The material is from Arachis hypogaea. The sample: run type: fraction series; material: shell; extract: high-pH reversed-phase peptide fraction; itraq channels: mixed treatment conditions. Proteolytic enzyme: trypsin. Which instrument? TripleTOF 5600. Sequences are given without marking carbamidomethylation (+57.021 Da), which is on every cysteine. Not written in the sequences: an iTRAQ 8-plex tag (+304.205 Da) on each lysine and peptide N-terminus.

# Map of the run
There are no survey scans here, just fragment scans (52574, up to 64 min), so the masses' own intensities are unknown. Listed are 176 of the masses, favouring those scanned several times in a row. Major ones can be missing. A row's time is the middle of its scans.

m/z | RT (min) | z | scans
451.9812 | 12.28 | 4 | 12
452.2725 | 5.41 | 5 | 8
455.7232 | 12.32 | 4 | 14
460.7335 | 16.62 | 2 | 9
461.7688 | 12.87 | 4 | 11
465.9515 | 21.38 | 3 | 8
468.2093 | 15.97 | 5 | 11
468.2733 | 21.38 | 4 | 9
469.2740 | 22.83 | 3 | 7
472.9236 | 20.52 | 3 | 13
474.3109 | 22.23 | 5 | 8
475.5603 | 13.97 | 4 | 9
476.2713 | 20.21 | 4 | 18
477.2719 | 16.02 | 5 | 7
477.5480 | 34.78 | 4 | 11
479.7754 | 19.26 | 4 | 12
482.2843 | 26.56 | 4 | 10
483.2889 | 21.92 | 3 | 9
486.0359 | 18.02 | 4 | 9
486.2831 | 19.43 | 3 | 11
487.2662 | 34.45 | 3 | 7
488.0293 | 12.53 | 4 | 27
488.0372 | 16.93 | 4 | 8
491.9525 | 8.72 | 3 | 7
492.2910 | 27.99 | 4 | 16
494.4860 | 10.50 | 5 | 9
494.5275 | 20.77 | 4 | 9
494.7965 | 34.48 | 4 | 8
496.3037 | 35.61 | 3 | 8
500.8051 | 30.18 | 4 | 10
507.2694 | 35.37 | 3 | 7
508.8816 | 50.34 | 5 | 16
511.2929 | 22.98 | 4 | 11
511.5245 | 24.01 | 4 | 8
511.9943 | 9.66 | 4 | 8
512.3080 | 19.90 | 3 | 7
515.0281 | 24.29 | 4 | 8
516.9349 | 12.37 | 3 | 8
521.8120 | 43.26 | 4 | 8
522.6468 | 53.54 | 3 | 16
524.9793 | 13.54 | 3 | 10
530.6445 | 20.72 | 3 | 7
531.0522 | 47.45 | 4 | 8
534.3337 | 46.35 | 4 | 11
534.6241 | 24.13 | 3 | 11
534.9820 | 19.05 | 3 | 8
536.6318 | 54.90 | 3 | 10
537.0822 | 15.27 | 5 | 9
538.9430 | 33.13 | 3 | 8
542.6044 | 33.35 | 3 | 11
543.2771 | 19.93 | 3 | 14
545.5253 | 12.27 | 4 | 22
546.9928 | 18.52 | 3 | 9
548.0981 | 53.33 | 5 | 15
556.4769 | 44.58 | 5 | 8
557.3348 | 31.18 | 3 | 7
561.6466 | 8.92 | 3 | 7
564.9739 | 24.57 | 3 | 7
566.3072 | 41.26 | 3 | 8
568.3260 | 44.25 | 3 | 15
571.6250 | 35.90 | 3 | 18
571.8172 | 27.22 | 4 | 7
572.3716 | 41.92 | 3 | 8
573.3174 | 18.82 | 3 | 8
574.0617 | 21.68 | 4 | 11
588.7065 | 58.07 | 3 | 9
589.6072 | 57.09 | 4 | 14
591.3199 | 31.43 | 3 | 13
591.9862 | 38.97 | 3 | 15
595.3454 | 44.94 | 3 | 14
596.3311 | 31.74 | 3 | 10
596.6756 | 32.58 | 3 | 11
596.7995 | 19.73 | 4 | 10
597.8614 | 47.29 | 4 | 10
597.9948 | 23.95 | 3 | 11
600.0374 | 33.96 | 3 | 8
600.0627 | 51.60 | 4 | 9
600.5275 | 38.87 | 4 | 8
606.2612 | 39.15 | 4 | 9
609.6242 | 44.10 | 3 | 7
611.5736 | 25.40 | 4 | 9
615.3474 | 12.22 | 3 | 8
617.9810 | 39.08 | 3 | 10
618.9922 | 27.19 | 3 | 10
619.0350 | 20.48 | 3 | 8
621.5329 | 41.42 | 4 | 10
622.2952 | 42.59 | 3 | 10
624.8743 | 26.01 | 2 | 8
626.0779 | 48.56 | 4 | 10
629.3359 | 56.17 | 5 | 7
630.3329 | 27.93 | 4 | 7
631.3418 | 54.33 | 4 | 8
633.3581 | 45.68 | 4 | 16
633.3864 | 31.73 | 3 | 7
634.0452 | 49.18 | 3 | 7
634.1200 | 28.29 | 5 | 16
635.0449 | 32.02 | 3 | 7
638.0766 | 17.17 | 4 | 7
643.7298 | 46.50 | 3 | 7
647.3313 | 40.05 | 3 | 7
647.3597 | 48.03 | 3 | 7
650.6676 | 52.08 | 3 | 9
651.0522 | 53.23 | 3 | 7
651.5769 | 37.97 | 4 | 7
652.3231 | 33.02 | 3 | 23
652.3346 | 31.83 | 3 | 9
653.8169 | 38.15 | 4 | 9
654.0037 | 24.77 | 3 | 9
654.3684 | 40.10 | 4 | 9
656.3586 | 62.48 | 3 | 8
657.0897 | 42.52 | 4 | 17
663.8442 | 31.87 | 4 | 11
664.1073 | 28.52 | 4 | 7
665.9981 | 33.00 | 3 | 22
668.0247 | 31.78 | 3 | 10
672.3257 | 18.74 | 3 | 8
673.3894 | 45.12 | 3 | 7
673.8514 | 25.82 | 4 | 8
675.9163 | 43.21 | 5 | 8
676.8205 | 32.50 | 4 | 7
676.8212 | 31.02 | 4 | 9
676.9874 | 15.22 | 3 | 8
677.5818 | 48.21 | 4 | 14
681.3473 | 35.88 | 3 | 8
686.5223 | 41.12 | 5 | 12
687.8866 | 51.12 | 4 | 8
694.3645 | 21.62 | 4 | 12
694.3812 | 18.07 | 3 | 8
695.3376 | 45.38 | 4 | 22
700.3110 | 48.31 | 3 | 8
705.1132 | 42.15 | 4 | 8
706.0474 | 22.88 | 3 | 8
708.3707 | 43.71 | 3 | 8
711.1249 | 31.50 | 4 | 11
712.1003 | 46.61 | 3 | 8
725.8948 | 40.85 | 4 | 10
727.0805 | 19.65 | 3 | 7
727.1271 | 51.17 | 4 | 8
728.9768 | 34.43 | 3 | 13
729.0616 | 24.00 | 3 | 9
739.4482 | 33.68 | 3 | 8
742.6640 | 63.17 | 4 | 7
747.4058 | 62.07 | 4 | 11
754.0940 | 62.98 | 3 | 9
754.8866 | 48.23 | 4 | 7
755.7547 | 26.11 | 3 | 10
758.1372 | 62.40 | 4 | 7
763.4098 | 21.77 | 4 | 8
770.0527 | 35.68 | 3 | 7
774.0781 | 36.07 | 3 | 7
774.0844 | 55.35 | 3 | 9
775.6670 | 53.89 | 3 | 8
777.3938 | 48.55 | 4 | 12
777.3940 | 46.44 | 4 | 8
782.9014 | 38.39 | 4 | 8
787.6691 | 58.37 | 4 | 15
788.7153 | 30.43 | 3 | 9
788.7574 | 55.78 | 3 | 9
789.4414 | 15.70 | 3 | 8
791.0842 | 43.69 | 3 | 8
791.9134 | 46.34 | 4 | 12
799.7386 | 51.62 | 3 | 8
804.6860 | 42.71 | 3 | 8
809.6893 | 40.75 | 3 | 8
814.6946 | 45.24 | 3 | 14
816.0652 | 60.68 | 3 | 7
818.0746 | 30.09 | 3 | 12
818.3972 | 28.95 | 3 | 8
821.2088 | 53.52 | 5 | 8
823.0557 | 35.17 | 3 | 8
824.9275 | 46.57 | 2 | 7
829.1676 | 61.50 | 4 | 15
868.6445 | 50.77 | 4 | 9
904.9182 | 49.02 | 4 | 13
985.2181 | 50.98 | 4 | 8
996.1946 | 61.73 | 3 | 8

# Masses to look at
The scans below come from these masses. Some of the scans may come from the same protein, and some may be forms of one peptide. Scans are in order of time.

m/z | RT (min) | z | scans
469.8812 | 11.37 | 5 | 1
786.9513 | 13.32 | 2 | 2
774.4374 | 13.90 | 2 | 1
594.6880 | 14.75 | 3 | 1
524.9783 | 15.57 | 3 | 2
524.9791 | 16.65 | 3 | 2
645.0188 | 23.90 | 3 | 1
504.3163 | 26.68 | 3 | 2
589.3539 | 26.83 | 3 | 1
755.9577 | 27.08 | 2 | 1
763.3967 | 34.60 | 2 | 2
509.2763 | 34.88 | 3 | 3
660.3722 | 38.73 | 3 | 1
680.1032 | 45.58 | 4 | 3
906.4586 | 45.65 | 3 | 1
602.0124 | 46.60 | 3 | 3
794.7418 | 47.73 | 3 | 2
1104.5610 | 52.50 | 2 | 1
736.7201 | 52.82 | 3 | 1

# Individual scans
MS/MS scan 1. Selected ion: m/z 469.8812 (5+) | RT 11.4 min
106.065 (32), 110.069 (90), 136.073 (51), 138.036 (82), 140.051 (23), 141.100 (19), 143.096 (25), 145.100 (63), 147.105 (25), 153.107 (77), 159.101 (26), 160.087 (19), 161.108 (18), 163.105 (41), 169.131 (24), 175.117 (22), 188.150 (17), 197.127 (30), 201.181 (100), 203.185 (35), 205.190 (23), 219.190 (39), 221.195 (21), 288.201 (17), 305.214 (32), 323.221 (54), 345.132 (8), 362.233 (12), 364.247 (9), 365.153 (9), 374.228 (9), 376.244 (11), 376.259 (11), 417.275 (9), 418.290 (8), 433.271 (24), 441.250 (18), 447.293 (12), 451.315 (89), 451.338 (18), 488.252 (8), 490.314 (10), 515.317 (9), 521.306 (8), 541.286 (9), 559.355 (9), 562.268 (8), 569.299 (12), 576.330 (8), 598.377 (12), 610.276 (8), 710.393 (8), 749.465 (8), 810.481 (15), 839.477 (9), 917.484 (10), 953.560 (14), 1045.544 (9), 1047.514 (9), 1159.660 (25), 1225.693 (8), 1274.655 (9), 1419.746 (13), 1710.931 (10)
Fragment ions: none
Match: not identified

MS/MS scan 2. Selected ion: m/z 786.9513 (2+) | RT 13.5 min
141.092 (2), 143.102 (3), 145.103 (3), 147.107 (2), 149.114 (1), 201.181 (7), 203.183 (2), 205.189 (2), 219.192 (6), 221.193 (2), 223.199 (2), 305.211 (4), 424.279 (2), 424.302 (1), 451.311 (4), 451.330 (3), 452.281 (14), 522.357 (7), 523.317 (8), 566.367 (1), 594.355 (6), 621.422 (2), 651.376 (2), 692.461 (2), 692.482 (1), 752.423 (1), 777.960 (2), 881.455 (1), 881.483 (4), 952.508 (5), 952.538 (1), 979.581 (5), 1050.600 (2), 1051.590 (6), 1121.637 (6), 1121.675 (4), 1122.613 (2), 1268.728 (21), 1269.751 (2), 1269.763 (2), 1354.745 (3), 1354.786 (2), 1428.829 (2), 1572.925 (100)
Fragment ions: [(451.311, "y1+ +K"), (522.357, "y2+ +A"), (621.422, "y3+ +V"), (692.461, "y4+ +A"), (979.581, "y7+ +GTE"), (1050.600, "y8+ +A"), (1121.637, "y9+ +A"), (452.281, "b1+ +F"), (523.317, "b2+ +A"), (594.355, "b3+ +A"), (651.376, "b4+ +G"), (752.423, "b5+ +T"), (881.455, "b6+ +E"), (952.508, "b7+ +A"), (1051.590, "b8+ +V"), (1122.613, "b9+ +A"), (424.279, "a1+"), (566.367, "a3+"), (777.960, "parent-H2O++"), (1572.925, "parent+"), (305.211, "tag ion")]
Match: FAAGTEAVAK, probability 99%
Source protein: Phosphoglycerate kinase (Ahy_B08g090732, A0A444Y0J8)

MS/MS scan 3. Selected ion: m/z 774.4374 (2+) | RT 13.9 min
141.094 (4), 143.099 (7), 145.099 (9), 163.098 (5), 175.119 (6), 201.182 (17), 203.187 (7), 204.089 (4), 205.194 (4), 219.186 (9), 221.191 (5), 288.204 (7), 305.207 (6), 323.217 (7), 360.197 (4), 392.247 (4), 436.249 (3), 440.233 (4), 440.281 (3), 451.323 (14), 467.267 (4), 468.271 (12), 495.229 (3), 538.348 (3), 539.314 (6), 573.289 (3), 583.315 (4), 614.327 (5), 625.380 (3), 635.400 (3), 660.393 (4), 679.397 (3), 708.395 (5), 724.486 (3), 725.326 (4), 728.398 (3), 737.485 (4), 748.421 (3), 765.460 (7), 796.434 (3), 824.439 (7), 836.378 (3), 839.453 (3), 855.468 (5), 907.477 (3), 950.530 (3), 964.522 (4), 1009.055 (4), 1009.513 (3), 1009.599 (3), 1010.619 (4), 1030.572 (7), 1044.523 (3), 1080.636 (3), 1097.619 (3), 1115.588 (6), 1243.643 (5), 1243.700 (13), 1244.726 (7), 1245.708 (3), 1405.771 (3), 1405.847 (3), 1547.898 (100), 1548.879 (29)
Fragment ions: [(451.323, "y1+ +K"), (538.348, "y2+ +S"), (625.380, "y3+ +S"), (1009.599, "y7+"), (1080.636, "y8+ +A"), (468.271, "b1+ +Y"), (539.314, "b2+ +A"), (824.439, "b5+ +GLD"), (440.281, "a1+")]
Match: YAGLDVSSK, probability 80%
Source protein: Xaa-Pro aminopeptidase P (Ahy_B06g081049, A0A444YJZ9), if the peptide is right

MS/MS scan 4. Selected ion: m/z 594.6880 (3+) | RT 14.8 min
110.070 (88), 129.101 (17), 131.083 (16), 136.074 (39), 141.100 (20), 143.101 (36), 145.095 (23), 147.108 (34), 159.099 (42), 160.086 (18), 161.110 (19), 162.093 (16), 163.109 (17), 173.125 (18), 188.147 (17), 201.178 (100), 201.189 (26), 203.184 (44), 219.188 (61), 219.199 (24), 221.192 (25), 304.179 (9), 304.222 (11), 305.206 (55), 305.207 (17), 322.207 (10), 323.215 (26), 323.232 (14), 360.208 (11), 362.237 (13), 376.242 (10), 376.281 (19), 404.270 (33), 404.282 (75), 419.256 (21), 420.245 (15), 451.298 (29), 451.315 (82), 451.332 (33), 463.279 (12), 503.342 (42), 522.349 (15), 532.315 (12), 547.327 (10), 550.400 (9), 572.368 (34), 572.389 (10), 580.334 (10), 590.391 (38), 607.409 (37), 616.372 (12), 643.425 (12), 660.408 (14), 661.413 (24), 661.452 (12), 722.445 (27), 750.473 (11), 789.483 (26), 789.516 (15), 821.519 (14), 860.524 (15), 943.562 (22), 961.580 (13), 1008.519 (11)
Fragment ions: [(451.315, "y1+ +K"), (550.400, "y2+ +V"), (607.409, "y3+ +G"), (722.445, "y4+ +D"), (821.519, "y5+ +V"), (404.282, "b1+ +V"), (503.342, "b2+ +V"), (590.391, "b3+ +S"), (661.413, "b4+ +A"), (789.483, "b5+ +Q"), (860.524, "b6+ +A"), (961.580, "b7+ +T"), (572.368, "b3-H2O+"), (643.425, "b4-H2O+"), (943.562, "b7-H2O+"), (376.281, "a1+")]
Match: VVSAQATVDGVK, probability 99%
Source protein: Uncharacterized protein (Ahy_B05g075083, A0A444Z0I3)

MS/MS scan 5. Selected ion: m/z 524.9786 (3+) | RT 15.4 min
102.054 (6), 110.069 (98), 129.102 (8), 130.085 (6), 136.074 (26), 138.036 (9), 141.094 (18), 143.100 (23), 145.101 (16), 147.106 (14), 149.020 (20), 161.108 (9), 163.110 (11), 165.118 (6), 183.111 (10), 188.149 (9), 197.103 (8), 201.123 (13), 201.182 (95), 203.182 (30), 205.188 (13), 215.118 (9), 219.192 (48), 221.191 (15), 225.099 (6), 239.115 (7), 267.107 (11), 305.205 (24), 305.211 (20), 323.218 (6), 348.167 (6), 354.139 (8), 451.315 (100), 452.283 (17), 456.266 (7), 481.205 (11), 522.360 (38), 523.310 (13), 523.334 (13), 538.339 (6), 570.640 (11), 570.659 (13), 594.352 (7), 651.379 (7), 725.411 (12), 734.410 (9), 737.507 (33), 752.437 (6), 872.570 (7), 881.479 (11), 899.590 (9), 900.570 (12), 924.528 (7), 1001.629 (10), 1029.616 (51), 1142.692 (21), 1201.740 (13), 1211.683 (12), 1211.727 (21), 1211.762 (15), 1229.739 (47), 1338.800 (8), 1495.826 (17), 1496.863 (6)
Same neutral mass as scan 2, in a different charge state, but 2 min later. Shared peaks include scan 2's b1+, b2+, b3+, b4+, b5+, y1+ and y2+.
Fragment ions: [(451.315, "y1+ +K"), (522.360, "y2+ +A"), (452.283, "b1+ +F"), (523.310, "b2+ +A"), (594.352, "b3+ +A"), (651.379, "b4+ +G"), (752.437, "b5+ +T"), (881.479, "b6+ +E"), (734.410, "b5-H2O+")]
Match: FAAGTEAVAK, probability 99%
Source protein: Phosphoglycerate kinase (Ahy_B08g090732, A0A444Y0J8)

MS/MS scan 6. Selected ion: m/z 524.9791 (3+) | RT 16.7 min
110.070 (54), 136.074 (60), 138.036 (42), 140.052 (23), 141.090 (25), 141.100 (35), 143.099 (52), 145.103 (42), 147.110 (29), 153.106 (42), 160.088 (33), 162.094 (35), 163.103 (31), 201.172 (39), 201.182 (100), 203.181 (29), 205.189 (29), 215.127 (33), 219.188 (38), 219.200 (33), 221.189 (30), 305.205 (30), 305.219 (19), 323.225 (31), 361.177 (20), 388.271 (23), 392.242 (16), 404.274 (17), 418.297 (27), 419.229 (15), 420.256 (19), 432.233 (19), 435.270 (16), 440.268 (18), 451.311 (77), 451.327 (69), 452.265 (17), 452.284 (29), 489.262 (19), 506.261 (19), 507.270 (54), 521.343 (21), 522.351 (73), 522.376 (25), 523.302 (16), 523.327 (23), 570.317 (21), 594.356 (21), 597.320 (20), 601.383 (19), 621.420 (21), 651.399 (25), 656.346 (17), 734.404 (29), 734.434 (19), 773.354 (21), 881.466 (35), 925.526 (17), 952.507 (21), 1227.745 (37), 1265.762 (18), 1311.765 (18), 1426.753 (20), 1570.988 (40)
Same precursor as scan 5. Recurring here: that scan's b1+, b3+, b6+, y1+ and y2+.
Fragment ions: [(451.311, "y1+ +K"), (522.351, "y2+ +A"), (621.420, "y3+ +V"), (452.284, "b1+ +F"), (523.327, "b2+ +A"), (594.356, "b3+ +A"), (881.466, "b6+ +GTE"), (952.507, "b7+ +A"), (734.404, "b5-H2O+")]
Match: FAAGTEAVAK, probability 99%
Source protein: Phosphoglycerate kinase (Ahy_B08g090732, A0A444Y0J8)

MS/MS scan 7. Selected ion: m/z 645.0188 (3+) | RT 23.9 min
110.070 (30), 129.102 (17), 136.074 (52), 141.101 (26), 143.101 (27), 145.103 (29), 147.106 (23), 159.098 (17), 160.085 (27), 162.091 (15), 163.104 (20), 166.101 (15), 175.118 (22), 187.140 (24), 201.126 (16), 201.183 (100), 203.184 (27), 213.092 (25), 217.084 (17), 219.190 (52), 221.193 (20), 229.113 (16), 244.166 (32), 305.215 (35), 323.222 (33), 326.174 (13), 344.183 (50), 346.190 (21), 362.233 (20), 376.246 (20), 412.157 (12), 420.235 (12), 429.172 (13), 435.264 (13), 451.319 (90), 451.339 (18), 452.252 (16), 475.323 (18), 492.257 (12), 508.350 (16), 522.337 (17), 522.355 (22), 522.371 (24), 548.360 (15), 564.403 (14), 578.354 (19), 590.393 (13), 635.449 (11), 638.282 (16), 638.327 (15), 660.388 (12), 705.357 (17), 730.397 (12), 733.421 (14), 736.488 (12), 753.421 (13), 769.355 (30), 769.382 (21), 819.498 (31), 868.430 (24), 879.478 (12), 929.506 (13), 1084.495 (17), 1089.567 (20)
Fragment ions: [(451.319, "y1+ +K"), (522.355, "y2+ +A"), (635.449, "y3+ +L"), (736.488, "y4+ +T"), (452.252, "b1+ +M[Oxidation]"), (769.355, "b4+ +EGM"), (868.430, "b5+ +V"), (1084.495, "b7+ +TD"), (705.357, "b4-CH4SO+"), (305.215, "tag ion")]
Match: M[Oxidation]EGMVTDLTLAK, probability 90%; else MEGM[Oxidation]VTDLTLAK, probability 5%
The fragments leave the site open.
Source protein: Cullin-1 (Ahy_A04g020744, A0A445DIE9)

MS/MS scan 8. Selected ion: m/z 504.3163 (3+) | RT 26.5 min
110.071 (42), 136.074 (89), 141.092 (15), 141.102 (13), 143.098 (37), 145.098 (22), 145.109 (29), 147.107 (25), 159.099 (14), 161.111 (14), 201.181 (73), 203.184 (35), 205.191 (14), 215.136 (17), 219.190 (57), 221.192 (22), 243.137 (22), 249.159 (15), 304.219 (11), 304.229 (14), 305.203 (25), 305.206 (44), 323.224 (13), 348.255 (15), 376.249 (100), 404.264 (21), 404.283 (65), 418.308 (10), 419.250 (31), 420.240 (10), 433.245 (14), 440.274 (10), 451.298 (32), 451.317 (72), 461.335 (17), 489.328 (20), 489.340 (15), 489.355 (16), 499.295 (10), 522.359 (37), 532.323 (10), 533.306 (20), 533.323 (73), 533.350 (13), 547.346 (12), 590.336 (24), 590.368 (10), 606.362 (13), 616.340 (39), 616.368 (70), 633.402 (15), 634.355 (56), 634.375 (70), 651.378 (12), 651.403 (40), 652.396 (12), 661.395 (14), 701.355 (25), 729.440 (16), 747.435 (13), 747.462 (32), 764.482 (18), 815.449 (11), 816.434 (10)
Fragment ions: [(451.317, "y1+ +K"), (522.359, "y2+ +A"), (651.403, "y3+ +E"), (764.482, "y4+ +L"), (404.283, "b1+ +V"), (533.323, "b2+ +E"), (634.375, "b3+ +T"), (747.462, "b4+ +I"), (633.402, "y3-H2O+"), (616.368, "b3-H2O+"), (729.440, "b4-H2O+")]
Match: VETILEAK, probability 99%
Source protein: non-reducing end alpha-L-arabinofuranosidase (Ahy_A06g028806, A0A445CRN7)

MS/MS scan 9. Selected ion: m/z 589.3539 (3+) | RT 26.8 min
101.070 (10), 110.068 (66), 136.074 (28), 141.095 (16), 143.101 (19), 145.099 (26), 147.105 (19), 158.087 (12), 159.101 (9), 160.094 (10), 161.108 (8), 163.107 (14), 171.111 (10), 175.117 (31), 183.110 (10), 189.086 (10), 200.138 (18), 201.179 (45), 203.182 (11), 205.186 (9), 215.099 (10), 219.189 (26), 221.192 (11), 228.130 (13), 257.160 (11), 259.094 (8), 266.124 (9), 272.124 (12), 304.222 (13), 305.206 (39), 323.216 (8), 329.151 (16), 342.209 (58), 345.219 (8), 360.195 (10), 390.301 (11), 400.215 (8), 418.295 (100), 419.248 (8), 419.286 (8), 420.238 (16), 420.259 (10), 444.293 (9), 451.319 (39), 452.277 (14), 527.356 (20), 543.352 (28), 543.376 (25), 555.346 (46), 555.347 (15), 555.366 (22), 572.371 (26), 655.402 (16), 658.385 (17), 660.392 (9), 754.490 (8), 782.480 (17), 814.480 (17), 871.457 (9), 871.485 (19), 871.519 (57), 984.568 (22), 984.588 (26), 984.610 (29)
Fragment ions: [(175.117, "y1+ +R"), (345.219, "y3+ +AV"), (444.293, "y4+ +V"), (543.352, "y5+ +V"), (658.385, "y6+ +D"), (814.480, "y8+ +GV"), (871.485, "y9+ +G"), (984.588, "y10+ +L"), (418.295, "b1+ +L"), (555.347, "b2+ +H"), (342.209, "b3++ +Q"), (782.480, "b4+ +V"), (257.160, "y2-NH3+"), (390.301, "a1+"), (527.356, "a2+"), (272.124, "internal GVD"), (101.070, "immonium Q")]
Match: LHQVLGGVDVVAVR, probability 99%
Source protein: Uncharacterized protein (Ahy_A04g017757, A0A445DBY6)

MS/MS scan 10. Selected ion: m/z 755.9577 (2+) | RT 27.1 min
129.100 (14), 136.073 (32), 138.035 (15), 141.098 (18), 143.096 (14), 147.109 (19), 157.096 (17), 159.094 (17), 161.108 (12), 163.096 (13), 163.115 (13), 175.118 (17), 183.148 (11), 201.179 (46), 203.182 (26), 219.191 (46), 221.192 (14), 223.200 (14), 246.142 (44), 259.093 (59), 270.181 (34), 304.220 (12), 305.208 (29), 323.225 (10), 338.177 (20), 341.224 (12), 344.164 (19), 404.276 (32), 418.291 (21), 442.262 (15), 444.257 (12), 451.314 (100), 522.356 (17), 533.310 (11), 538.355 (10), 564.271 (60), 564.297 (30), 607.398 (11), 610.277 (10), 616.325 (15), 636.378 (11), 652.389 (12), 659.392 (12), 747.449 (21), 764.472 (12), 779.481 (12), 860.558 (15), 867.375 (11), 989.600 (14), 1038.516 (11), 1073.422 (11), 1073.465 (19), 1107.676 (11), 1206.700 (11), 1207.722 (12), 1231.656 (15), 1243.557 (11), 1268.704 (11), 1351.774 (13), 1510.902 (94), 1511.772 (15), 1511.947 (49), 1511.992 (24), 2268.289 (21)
The same neutral mass as scan 8, at another charge. The peaks in common include scan 8's b1+, b2+, b4+, y1+, y2+ and y4+.
Fragment ions: [(451.314, "y1+ +K"), (522.356, "y2+ +A"), (764.472, "y4+ +LE"), (1107.676, "y7+ +ETI"), (404.276, "b1+ +V"), (533.310, "b2+ +E"), (747.449, "b4+ +TI"), (989.600, "b6+ +LE"), (305.208, "tag ion")]
Match: VETILEAK, probability 90%
Source protein: non-reducing end alpha-L-arabinofuranosidase (Ahy_A06g028806, A0A445CRN7)

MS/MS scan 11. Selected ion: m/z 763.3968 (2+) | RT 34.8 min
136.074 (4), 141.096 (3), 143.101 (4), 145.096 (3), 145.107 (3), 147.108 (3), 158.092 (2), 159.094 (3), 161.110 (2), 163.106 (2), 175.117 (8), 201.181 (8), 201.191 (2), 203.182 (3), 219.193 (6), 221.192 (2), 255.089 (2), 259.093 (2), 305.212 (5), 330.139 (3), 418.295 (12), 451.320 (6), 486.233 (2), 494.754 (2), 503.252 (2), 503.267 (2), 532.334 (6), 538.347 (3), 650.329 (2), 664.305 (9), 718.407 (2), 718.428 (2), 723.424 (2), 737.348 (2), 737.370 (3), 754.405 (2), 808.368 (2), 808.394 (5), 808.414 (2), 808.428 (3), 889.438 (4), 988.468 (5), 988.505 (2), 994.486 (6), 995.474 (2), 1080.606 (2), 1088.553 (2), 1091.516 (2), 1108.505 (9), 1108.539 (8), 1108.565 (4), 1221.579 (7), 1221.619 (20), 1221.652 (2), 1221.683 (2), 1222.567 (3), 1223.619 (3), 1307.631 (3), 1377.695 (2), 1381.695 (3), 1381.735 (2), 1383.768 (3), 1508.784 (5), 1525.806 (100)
Fragment ions: [(175.117, "y1+ +R"), (503.252, "y5+"), (650.329, "y6+ +F"), (737.348, "y7+ +S"), (808.394, "y8+ +A"), (994.486, "y9+ +W"), (1108.505, "y10+ +N"), (418.295, "b1+ +L"), (532.334, "b2+ +N"), (718.428, "b3+ +W"), (158.092, "y1-NH3+"), (330.139, "y3-NH3+"), (486.233, "y5-NH3+"), (754.405, "parent-H2O++"), (1525.806, "parent+"), (159.094, "immonium W"), (305.212, "tag ion")]
Match: LNWASFGVGDR, probability 99%
Source protein: RRM domain-containing protein (Ahy_A03g016695, A0A445E492)

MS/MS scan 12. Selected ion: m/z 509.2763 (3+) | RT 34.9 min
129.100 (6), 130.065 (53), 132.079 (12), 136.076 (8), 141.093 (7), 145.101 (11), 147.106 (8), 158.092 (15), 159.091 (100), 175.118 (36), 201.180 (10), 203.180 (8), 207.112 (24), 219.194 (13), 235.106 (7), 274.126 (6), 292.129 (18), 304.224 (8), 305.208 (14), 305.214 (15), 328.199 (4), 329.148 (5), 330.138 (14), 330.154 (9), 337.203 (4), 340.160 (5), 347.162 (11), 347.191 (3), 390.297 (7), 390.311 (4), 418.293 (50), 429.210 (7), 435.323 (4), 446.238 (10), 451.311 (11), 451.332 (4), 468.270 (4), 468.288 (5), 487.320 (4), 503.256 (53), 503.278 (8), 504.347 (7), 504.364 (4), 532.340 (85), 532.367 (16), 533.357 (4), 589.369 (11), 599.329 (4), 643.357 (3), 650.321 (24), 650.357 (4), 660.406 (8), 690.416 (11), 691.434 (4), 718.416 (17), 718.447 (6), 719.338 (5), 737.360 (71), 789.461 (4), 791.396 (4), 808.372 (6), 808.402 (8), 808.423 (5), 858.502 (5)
The same neutral mass as scan 11, at another charge and at about the same time. Recurring here: scan 11's b1+, b2+, b3+, y1+, y5+, y6+, y7+ and y8+.
Fragment ions: [(175.118, "y1+ +R"), (347.162, "y3+ +GD"), (446.238, "y4+ +V"), (503.256, "y5+ +G"), (650.321, "y6+ +F"), (737.360, "y7+ +S"), (808.402, "y8+ +A"), (418.293, "b1+ +L"), (532.340, "b2+ +N"), (718.416, "b3+ +W"), (789.461, "b4+ +A"), (158.092, "y1-NH3+"), (330.138, "y3-NH3+"), (429.210, "y4-NH3+"), (719.338, "y7-H2O+"), (390.297, "a1+"), (504.347, "a2+"), (690.416, "a3+"), (503.278, "parent-H2O+++"), (207.112, "internal SF-CO"), (235.106, "internal SF"), (292.129, "internal SFG"), (329.148, "internal GVGD"), (159.091, "immonium W"), (305.214, "tag ion")]
Match: LNWASFGVGDR, probability 99%
Source protein: RRM domain-containing protein (Ahy_A03g016695, A0A445E492)

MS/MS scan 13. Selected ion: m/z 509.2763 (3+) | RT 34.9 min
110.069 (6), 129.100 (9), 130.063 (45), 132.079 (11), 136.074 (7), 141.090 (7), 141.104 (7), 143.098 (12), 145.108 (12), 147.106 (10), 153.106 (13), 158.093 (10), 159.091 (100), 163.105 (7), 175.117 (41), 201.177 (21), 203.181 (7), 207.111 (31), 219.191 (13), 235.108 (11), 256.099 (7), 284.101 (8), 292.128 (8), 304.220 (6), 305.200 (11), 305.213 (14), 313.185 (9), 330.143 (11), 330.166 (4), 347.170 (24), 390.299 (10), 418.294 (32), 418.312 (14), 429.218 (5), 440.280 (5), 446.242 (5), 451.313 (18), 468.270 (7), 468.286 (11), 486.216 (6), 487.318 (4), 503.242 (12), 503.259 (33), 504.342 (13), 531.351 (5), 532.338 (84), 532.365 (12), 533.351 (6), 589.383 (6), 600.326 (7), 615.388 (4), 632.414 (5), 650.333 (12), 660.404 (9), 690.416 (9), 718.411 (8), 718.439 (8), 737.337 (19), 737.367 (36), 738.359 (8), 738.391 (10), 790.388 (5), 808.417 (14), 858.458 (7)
The same precursor as scan 12 and at about the same time. The peaks in common include that scan's b2+, b3+, y1+, y3+, y4+, y5+, y6+ and y7+.
Fragment ions: [(175.117, "y1+ +R"), (347.170, "y3+ +GD"), (446.242, "y4+ +V"), (503.259, "y5+ +G"), (650.333, "y6+ +F"), (737.367, "y7+ +S"), (418.294, "b1+ +L"), (532.338, "b2+ +N"), (718.411, "b3+ +W"), (158.093, "y1-NH3+"), (330.143, "y3-NH3+"), (790.388, "y8-H2O+"), (390.299, "a1+"), (504.342, "a2+"), (690.416, "a3+"), (235.108, "internal SF"), (292.128, "internal SFG"), (159.091, "immonium W"), (305.213, "tag ion")]
Match: LNWASFGVGDR, probability 99%
Source protein: RRM domain-containing protein (Ahy_A03g016695, A0A445E492)

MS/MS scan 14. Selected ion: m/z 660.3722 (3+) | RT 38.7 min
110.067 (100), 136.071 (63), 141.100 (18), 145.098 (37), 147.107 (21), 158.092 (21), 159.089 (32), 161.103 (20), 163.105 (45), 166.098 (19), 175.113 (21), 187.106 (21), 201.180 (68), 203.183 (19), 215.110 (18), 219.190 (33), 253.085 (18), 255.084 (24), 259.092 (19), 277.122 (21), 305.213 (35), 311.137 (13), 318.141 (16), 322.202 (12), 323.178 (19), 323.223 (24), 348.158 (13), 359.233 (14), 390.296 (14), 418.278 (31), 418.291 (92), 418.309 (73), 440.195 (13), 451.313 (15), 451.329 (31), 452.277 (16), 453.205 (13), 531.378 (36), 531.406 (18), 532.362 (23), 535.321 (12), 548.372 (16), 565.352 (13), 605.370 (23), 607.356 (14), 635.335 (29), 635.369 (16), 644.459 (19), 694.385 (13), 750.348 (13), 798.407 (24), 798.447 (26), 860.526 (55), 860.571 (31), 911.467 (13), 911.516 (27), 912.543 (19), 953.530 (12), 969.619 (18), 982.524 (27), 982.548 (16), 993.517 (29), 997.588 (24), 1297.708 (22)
Fragment ions: [(359.233, "y3+ +ALR"), (635.335, "y5+ +FE"), (798.407, "y6+ +Y"), (982.524, "y8+ +AL"), (418.291, "b1+ +L"), (531.378, "b2+ +I"), (644.459, "b3+ +L"), (860.526, "b5+ +TD"), (997.588, "b6+ +H"), (158.092, "y1-NH3+"), (390.296, "a1+"), (110.067, "immonium H"), (136.071, "immonium Y")]
Match: LILTDHALYFEALR, probability 95%
Source protein: Uncharacterized protein (Ahy_B05g075083, A0A444Z0I3)

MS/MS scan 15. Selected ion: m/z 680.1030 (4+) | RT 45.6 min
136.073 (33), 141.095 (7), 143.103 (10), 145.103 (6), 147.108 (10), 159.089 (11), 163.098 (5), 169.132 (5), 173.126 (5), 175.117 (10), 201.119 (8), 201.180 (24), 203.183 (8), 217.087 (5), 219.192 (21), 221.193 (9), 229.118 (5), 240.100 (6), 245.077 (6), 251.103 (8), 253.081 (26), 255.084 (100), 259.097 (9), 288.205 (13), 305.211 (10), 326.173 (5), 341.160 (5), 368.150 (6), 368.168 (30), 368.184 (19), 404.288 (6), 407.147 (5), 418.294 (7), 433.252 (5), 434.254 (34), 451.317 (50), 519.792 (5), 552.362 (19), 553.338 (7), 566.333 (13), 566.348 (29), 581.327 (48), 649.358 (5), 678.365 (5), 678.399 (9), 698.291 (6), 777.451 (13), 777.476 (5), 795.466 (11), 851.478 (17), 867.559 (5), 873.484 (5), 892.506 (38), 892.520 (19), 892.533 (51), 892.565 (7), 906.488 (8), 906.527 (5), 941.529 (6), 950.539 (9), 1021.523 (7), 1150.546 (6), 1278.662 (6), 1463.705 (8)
Fragment ions: [(451.317, "y1+ +K"), (566.348, "y2+ +D"), (941.529, "y5+ +DFL"), (434.254, "b1+ +E"), (581.327, "b2+ +F"), (678.365, "b3+ +P"), (777.451, "b4+ +V"), (906.488, "b5+ +E"), (1021.523, "b6+ +D"), (1150.546, "b7+ +E"), (1463.705, "b10+ +QQG"), (553.338, "a2+"), (326.173, "internal PVE")]
Match: EFPVEDEQQGLSLDFLDK, probability 99%
Source protein: Cyanobacterial aminoacyl-tRNA synthetase CAAD domain-containing protein (Ahy_Scaffold1g107513, A0A444WW96)

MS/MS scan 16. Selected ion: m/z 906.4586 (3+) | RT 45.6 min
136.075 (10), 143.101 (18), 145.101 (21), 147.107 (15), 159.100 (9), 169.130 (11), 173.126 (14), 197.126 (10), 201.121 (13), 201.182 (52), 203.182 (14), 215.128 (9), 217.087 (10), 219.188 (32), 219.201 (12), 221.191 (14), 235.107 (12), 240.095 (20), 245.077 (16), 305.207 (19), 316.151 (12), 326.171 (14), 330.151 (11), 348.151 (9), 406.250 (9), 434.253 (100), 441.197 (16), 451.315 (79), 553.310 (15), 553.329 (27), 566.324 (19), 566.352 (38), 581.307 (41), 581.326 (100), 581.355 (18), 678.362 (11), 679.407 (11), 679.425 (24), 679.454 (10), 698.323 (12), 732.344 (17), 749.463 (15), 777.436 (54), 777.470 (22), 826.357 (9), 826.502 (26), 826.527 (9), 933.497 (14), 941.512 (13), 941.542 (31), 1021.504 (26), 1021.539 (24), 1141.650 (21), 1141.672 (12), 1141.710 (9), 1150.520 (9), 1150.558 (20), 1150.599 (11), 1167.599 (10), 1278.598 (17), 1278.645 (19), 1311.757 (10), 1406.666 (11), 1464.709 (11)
The same neutral mass as scan 15, in a different charge state and at about the same time. Recurring here: scan 15's b2+, b3+, b4+, b6+, b7+, y1+, y2+ and y5+.
Fragment ions: [(451.315, "y1+ +K"), (566.352, "y2+ +D"), (679.425, "y3+ +L"), (826.502, "y4+ +F"), (941.512, "y5+ +D"), (1141.650, "y7+ +SL"), (1311.757, "y9+ +GL"), (434.253, "b1+ +E"), (581.326, "b2+ +F"), (678.362, "b3+ +P"), (777.436, "b4+ +V"), (1021.504, "b6+ +ED"), (1150.558, "b7+ +E"), (1278.598, "b8+ +Q"), (1406.666, "b9+ +Q"), (406.250, "a1+"), (553.329, "a2+"), (173.126, "internal LS-CO"), (197.126, "internal PV"), (201.121, "internal LS"), (245.077, "internal ED"), (316.151, "internal SLD"), (326.171, "internal PVE"), (441.197, "internal PVED")]
Match: EFPVEDEQQGLSLDFLDK, probability 99%
Source protein: Cyanobacterial aminoacyl-tRNA synthetase CAAD domain-containing protein (Ahy_Scaffold1g107513, A0A444WW96)

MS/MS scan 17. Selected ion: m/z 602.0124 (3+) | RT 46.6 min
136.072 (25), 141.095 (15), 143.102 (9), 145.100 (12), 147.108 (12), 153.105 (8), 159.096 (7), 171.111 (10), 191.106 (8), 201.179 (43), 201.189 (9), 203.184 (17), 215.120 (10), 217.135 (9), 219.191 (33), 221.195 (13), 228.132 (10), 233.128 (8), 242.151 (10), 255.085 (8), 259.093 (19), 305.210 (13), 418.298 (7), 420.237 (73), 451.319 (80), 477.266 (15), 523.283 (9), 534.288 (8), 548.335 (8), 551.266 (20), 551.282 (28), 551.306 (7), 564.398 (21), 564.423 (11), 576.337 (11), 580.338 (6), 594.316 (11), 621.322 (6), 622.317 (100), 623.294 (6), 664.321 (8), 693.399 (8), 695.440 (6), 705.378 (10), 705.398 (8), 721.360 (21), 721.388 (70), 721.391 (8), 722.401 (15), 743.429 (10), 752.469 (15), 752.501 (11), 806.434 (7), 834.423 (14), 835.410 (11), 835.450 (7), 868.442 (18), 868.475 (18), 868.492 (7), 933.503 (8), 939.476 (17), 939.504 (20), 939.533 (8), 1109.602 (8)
Fragment ions: [(451.319, "y1+ +K"), (564.398, "y2+ +I"), (695.440, "y3+ +M"), (752.469, "y4+ +G"), (420.237, "b1+ +D"), (551.282, "b2+ +M"), (622.317, "b3+ +A"), (721.388, "b4+ +V"), (868.442, "b5+ +F"), (939.504, "b6+ +A"), (1109.602, "b8+ +LG"), (523.283, "a2+"), (594.316, "a3+"), (242.151, "internal ALG"), (305.210, "tag ion")]
Match: DMAVFALGMIK, probability 99%
Source protein: Ketose-bisphosphate aldolase class-II family protein (DS421_19g645800, A0A6B9V6H0)

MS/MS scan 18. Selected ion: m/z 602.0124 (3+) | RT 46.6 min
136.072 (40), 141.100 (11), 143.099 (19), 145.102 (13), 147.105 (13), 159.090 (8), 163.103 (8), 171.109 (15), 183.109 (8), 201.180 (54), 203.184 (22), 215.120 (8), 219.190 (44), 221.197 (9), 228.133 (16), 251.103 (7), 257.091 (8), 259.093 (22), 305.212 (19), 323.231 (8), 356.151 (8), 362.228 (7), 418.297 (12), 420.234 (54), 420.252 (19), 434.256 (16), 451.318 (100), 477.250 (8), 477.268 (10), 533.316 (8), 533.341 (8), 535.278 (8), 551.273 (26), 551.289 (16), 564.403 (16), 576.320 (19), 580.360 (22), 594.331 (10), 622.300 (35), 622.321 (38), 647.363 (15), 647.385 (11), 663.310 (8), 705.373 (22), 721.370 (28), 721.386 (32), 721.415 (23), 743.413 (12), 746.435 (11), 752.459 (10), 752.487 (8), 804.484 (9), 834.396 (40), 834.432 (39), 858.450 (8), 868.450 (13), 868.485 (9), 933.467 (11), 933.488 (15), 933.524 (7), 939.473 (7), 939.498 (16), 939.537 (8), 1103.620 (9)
Same precursor as scan 17 and at about the same time. Shared peaks include that scan's b2+, b3+, b4+, b5+, b6+, y1+, y2+ and y4+.
Fragment ions: [(451.318, "y1+ +K"), (564.403, "y2+ +I"), (752.459, "y4+ +GM"), (420.234, "b1+ +D"), (551.273, "b2+ +M"), (622.321, "b3+ +A"), (721.386, "b4+ +V"), (868.450, "b5+ +F"), (939.498, "b6+ +A"), (594.331, "a3+"), (305.212, "tag ion")]
Match: DMAVFALGMIK, probability 99%
Source protein: Ketose-bisphosphate aldolase class-II family protein (DS421_19g645800, A0A6B9V6H0)

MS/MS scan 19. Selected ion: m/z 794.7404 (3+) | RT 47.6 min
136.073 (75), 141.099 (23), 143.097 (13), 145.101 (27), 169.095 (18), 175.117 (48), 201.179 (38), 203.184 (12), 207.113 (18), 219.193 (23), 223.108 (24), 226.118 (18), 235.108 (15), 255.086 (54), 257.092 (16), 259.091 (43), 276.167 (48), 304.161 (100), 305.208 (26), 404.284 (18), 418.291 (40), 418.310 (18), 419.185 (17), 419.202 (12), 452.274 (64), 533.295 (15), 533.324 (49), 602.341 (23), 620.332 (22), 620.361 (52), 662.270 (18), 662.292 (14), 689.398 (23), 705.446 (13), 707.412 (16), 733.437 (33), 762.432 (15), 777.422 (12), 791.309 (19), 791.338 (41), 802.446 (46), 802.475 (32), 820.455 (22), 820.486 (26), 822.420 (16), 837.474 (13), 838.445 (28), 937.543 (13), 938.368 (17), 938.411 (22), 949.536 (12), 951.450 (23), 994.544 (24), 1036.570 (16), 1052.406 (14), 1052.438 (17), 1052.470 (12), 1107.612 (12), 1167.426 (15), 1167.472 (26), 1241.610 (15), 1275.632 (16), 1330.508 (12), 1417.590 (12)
Fragment ions: [(175.117, "y1+ +R"), (276.167, "y2+ +T"), (822.420, "y7+"), (951.450, "y8+ +E"), (1275.632, "y12+"), (452.274, "b1+ +F"), (620.361, "b3+ +PA"), (707.412, "b4+ +S"), (838.445, "b5+ +M"), (994.544, "b7+ +VG"), (1107.612, "b8+ +L"), (689.398, "b4-H2O+"), (226.118, "internal PAG")]
Match: FPASMVGLPAGVEAFNVDTR, probability 99%
Source protein: Glycosyltransferase (Ahy_Scaffold1g106939, A0A444WTH6)

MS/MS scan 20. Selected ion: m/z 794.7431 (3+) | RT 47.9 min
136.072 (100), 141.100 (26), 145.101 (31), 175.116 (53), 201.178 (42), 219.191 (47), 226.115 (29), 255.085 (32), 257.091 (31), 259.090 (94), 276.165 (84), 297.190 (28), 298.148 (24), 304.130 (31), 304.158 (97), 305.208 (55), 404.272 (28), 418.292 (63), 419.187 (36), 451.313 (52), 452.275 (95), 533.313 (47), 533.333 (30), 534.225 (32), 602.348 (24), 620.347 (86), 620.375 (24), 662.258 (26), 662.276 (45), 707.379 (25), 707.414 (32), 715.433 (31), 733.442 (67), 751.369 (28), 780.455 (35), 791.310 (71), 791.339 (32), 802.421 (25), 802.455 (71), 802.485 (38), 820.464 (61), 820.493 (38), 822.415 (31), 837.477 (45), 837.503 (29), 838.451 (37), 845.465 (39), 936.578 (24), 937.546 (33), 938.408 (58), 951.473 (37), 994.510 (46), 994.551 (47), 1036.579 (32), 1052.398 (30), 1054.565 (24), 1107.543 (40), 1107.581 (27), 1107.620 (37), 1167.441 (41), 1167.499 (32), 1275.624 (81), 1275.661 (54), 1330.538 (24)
Same precursor as scan 19 and at about the same time. Shared peaks include scan 19's b4+, b5+, b7+, b8+, y1+, y2+, y7+ and y12+.
Fragment ions: [(175.116, "y1+ +R"), (276.165, "y2+ +T"), (751.369, "y6+"), (822.415, "y7+ +A"), (1107.543, "y10+ +GVE"), (1275.624, "y12+ +PA"), (452.275, "b1+ +F"), (620.375, "b3+ +PA"), (707.414, "b4+ +S"), (838.451, "b5+ +M"), (994.551, "b7+ +VG"), (1107.620, "b8+ +L")]
Match: FPASMVGLPAGVEAFNVDTR, probability 99%
Source protein: Glycosyltransferase (Ahy_Scaffold1g106939, A0A444WTH6)

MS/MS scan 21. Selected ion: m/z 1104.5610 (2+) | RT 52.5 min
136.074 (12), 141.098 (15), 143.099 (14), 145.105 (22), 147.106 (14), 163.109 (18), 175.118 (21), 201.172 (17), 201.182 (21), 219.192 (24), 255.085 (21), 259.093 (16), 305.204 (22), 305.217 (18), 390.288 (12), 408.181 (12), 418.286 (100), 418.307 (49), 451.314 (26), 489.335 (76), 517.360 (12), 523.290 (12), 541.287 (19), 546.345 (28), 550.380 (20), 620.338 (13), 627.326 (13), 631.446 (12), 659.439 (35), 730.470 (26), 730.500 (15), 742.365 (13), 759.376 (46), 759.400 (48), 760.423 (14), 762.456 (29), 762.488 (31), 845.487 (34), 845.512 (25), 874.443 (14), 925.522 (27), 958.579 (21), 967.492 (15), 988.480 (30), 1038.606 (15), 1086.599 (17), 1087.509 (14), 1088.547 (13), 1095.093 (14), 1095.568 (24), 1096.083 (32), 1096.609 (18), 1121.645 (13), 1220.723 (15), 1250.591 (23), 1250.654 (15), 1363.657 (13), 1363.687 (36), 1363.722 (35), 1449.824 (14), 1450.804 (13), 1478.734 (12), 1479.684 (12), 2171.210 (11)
Fragment ions: [(175.118, "y1+ +R"), (541.287, "y5+"), (759.400, "y7+ +AF"), (1087.509, "y10+ +VND"), (1250.591, "y11+ +Y"), (1363.687, "y12+ +L"), (489.335, "b2+ +LA"), (546.345, "b3+ +G"), (659.439, "b4+ +L"), (730.470, "b5+ +A"), (845.512, "b6+ +D"), (958.579, "b7+ +L"), (1121.645, "b8+ +Y"), (1220.723, "b9+ +V"), (742.365, "y7-NH3+"), (631.446, "a4+"), (1095.568, "parent-H2O++"), (1096.083, "parent-NH3++"), (136.074, "immonium Y")]
Match: LAGLADLYVNDAFGTAHR, probability 99%
Source protein: Phosphoglycerate kinase (Ahy_B08g090732, A0A444Y0J8)

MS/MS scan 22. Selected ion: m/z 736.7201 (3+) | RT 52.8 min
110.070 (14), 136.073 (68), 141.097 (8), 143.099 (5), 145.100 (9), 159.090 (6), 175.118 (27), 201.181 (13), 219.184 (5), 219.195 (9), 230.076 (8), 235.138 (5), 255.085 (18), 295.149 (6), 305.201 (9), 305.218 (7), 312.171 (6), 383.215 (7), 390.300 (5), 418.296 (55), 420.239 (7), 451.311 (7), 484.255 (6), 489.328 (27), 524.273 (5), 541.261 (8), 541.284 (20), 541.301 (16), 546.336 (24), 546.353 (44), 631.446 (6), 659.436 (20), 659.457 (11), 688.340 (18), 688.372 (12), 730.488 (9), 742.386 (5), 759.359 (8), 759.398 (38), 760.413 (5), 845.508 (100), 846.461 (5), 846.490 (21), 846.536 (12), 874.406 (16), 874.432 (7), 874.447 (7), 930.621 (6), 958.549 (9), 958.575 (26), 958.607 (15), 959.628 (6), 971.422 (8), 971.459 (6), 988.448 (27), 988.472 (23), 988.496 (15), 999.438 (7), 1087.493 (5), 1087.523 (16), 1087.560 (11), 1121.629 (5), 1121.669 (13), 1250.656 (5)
The same neutral mass as scan 21, in a different charge state and at about the same time. Shared peaks include that scan's b5+, b6+, b7+, b8+, y1+, y5+, y7+ and y10+.
Fragment ions: [(175.118, "y1+ +R"), (383.215, "y3+ +AH"), (484.255, "y4+ +T"), (541.284, "y5+ +G"), (688.340, "y6+ +F"), (759.398, "y7+ +A"), (874.406, "y8+ +D"), (988.448, "y9+ +N"), (1087.523, "y10+ +V"), (418.296, "b1+ +L"), (489.328, "b2+ +A"), (546.353, "b3+ +G"), (659.436, "b4+ +L"), (730.488, "b5+ +A"), (845.508, "b6+ +D"), (958.575, "b7+ +L"), (1121.669, "b8+ +Y"), (295.149, "y2-NH3+"), (971.422, "y9-NH3+"), (390.300, "a1+"), (631.446, "a4+"), (230.076, "internal ND"), (110.070, "immonium H"), (136.073, "immonium Y")]
Match: LAGLADLYVNDAFGTAHR, probability 99%
Source protein: Phosphoglycerate kinase (Ahy_B08g090732, A0A444Y0J8)

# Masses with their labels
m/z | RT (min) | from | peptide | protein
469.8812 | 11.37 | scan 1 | unassigned | -
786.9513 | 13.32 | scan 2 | FAAGTEAVAK | Phosphoglycerate kinase (A0A444Y0J8)
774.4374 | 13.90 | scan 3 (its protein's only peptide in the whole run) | YAGLDVSSK (uncertain) | Xaa-Pro aminopeptidase P (A0A444YJZ9), if the peptide is right (rests on one peptide)
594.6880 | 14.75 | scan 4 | VVSAQATVDGVK | Uncharacterized protein (A0A444Z0I3)
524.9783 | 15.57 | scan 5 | FAAGTEAVAK | Phosphoglycerate kinase (A0A444Y0J8)
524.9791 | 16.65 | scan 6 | FAAGTEAVAK | Phosphoglycerate kinase (A0A444Y0J8)
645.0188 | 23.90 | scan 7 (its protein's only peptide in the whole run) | M[Oxidation]EGMVTDLTLAK (site uncertain) | Cullin-1 (A0A445DIE9) (rests on one peptide)
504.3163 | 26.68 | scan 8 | VETILEAK | non-reducing end alpha-L-arabinofuranosidase (A0A445CRN7)
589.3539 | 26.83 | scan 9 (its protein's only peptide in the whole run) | LHQVLGGVDVVAVR | Uncharacterized protein (A0A445DBY6) (rests on one peptide)
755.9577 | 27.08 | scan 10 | VETILEAK | non-reducing end alpha-L-arabinofuranosidase (A0A445CRN7)
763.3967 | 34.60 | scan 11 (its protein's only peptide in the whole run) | LNWASFGVGDR | RRM domain-containing protein (A0A445E492) (rests on one peptide)
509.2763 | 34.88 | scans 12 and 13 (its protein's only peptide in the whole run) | LNWASFGVGDR | RRM domain-containing protein (A0A445E492) (rests on one peptide)
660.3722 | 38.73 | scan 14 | LILTDHALYFEALR | Uncharacterized protein (A0A444Z0I3)
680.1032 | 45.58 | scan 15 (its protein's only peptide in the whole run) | EFPVEDEQQGLSLDFLDK | Cyanobacterial aminoacyl-tRNA synthetase CAAD domain-containing protein (A0A444WW96) (rests on one peptide)
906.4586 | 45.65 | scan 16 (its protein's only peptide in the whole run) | EFPVEDEQQGLSLDFLDK | Cyanobacterial aminoacyl-tRNA synthetase CAAD domain-containing protein (A0A444WW96) (rests on one peptide)
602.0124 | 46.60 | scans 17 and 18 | DMAVFALGMIK | Ketose-bisphosphate aldolase class-II family protein (A0A6B9V6H0)
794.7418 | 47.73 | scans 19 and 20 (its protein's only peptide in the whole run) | FPASMVGLPAGVEAFNVDTR | Glycosyltransferase (A0A444WTH6) (rests on one peptide)
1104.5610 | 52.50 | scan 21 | LAGLADLYVNDAFGTAHR | Phosphoglycerate kinase (A0A444Y0J8)
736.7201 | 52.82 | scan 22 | LAGLADLYVNDAFGTAHR | Phosphoglycerate kinase (A0A444Y0J8)

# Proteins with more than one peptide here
- Scans 2, 5, 6, 21 and 22: 2 peptides of Phosphoglycerate kinase (Ahy_B08g090732, A0A444Y0J8). These scans cover residues 138-155 and 359-368 of its 428 residues.
- Scans 4 and 14: 2 peptides of Uncharacterized protein (Ahy_B05g075083, A0A444Z0I3). These scans cover residues 250-263 and 477-488 of its 693 residues.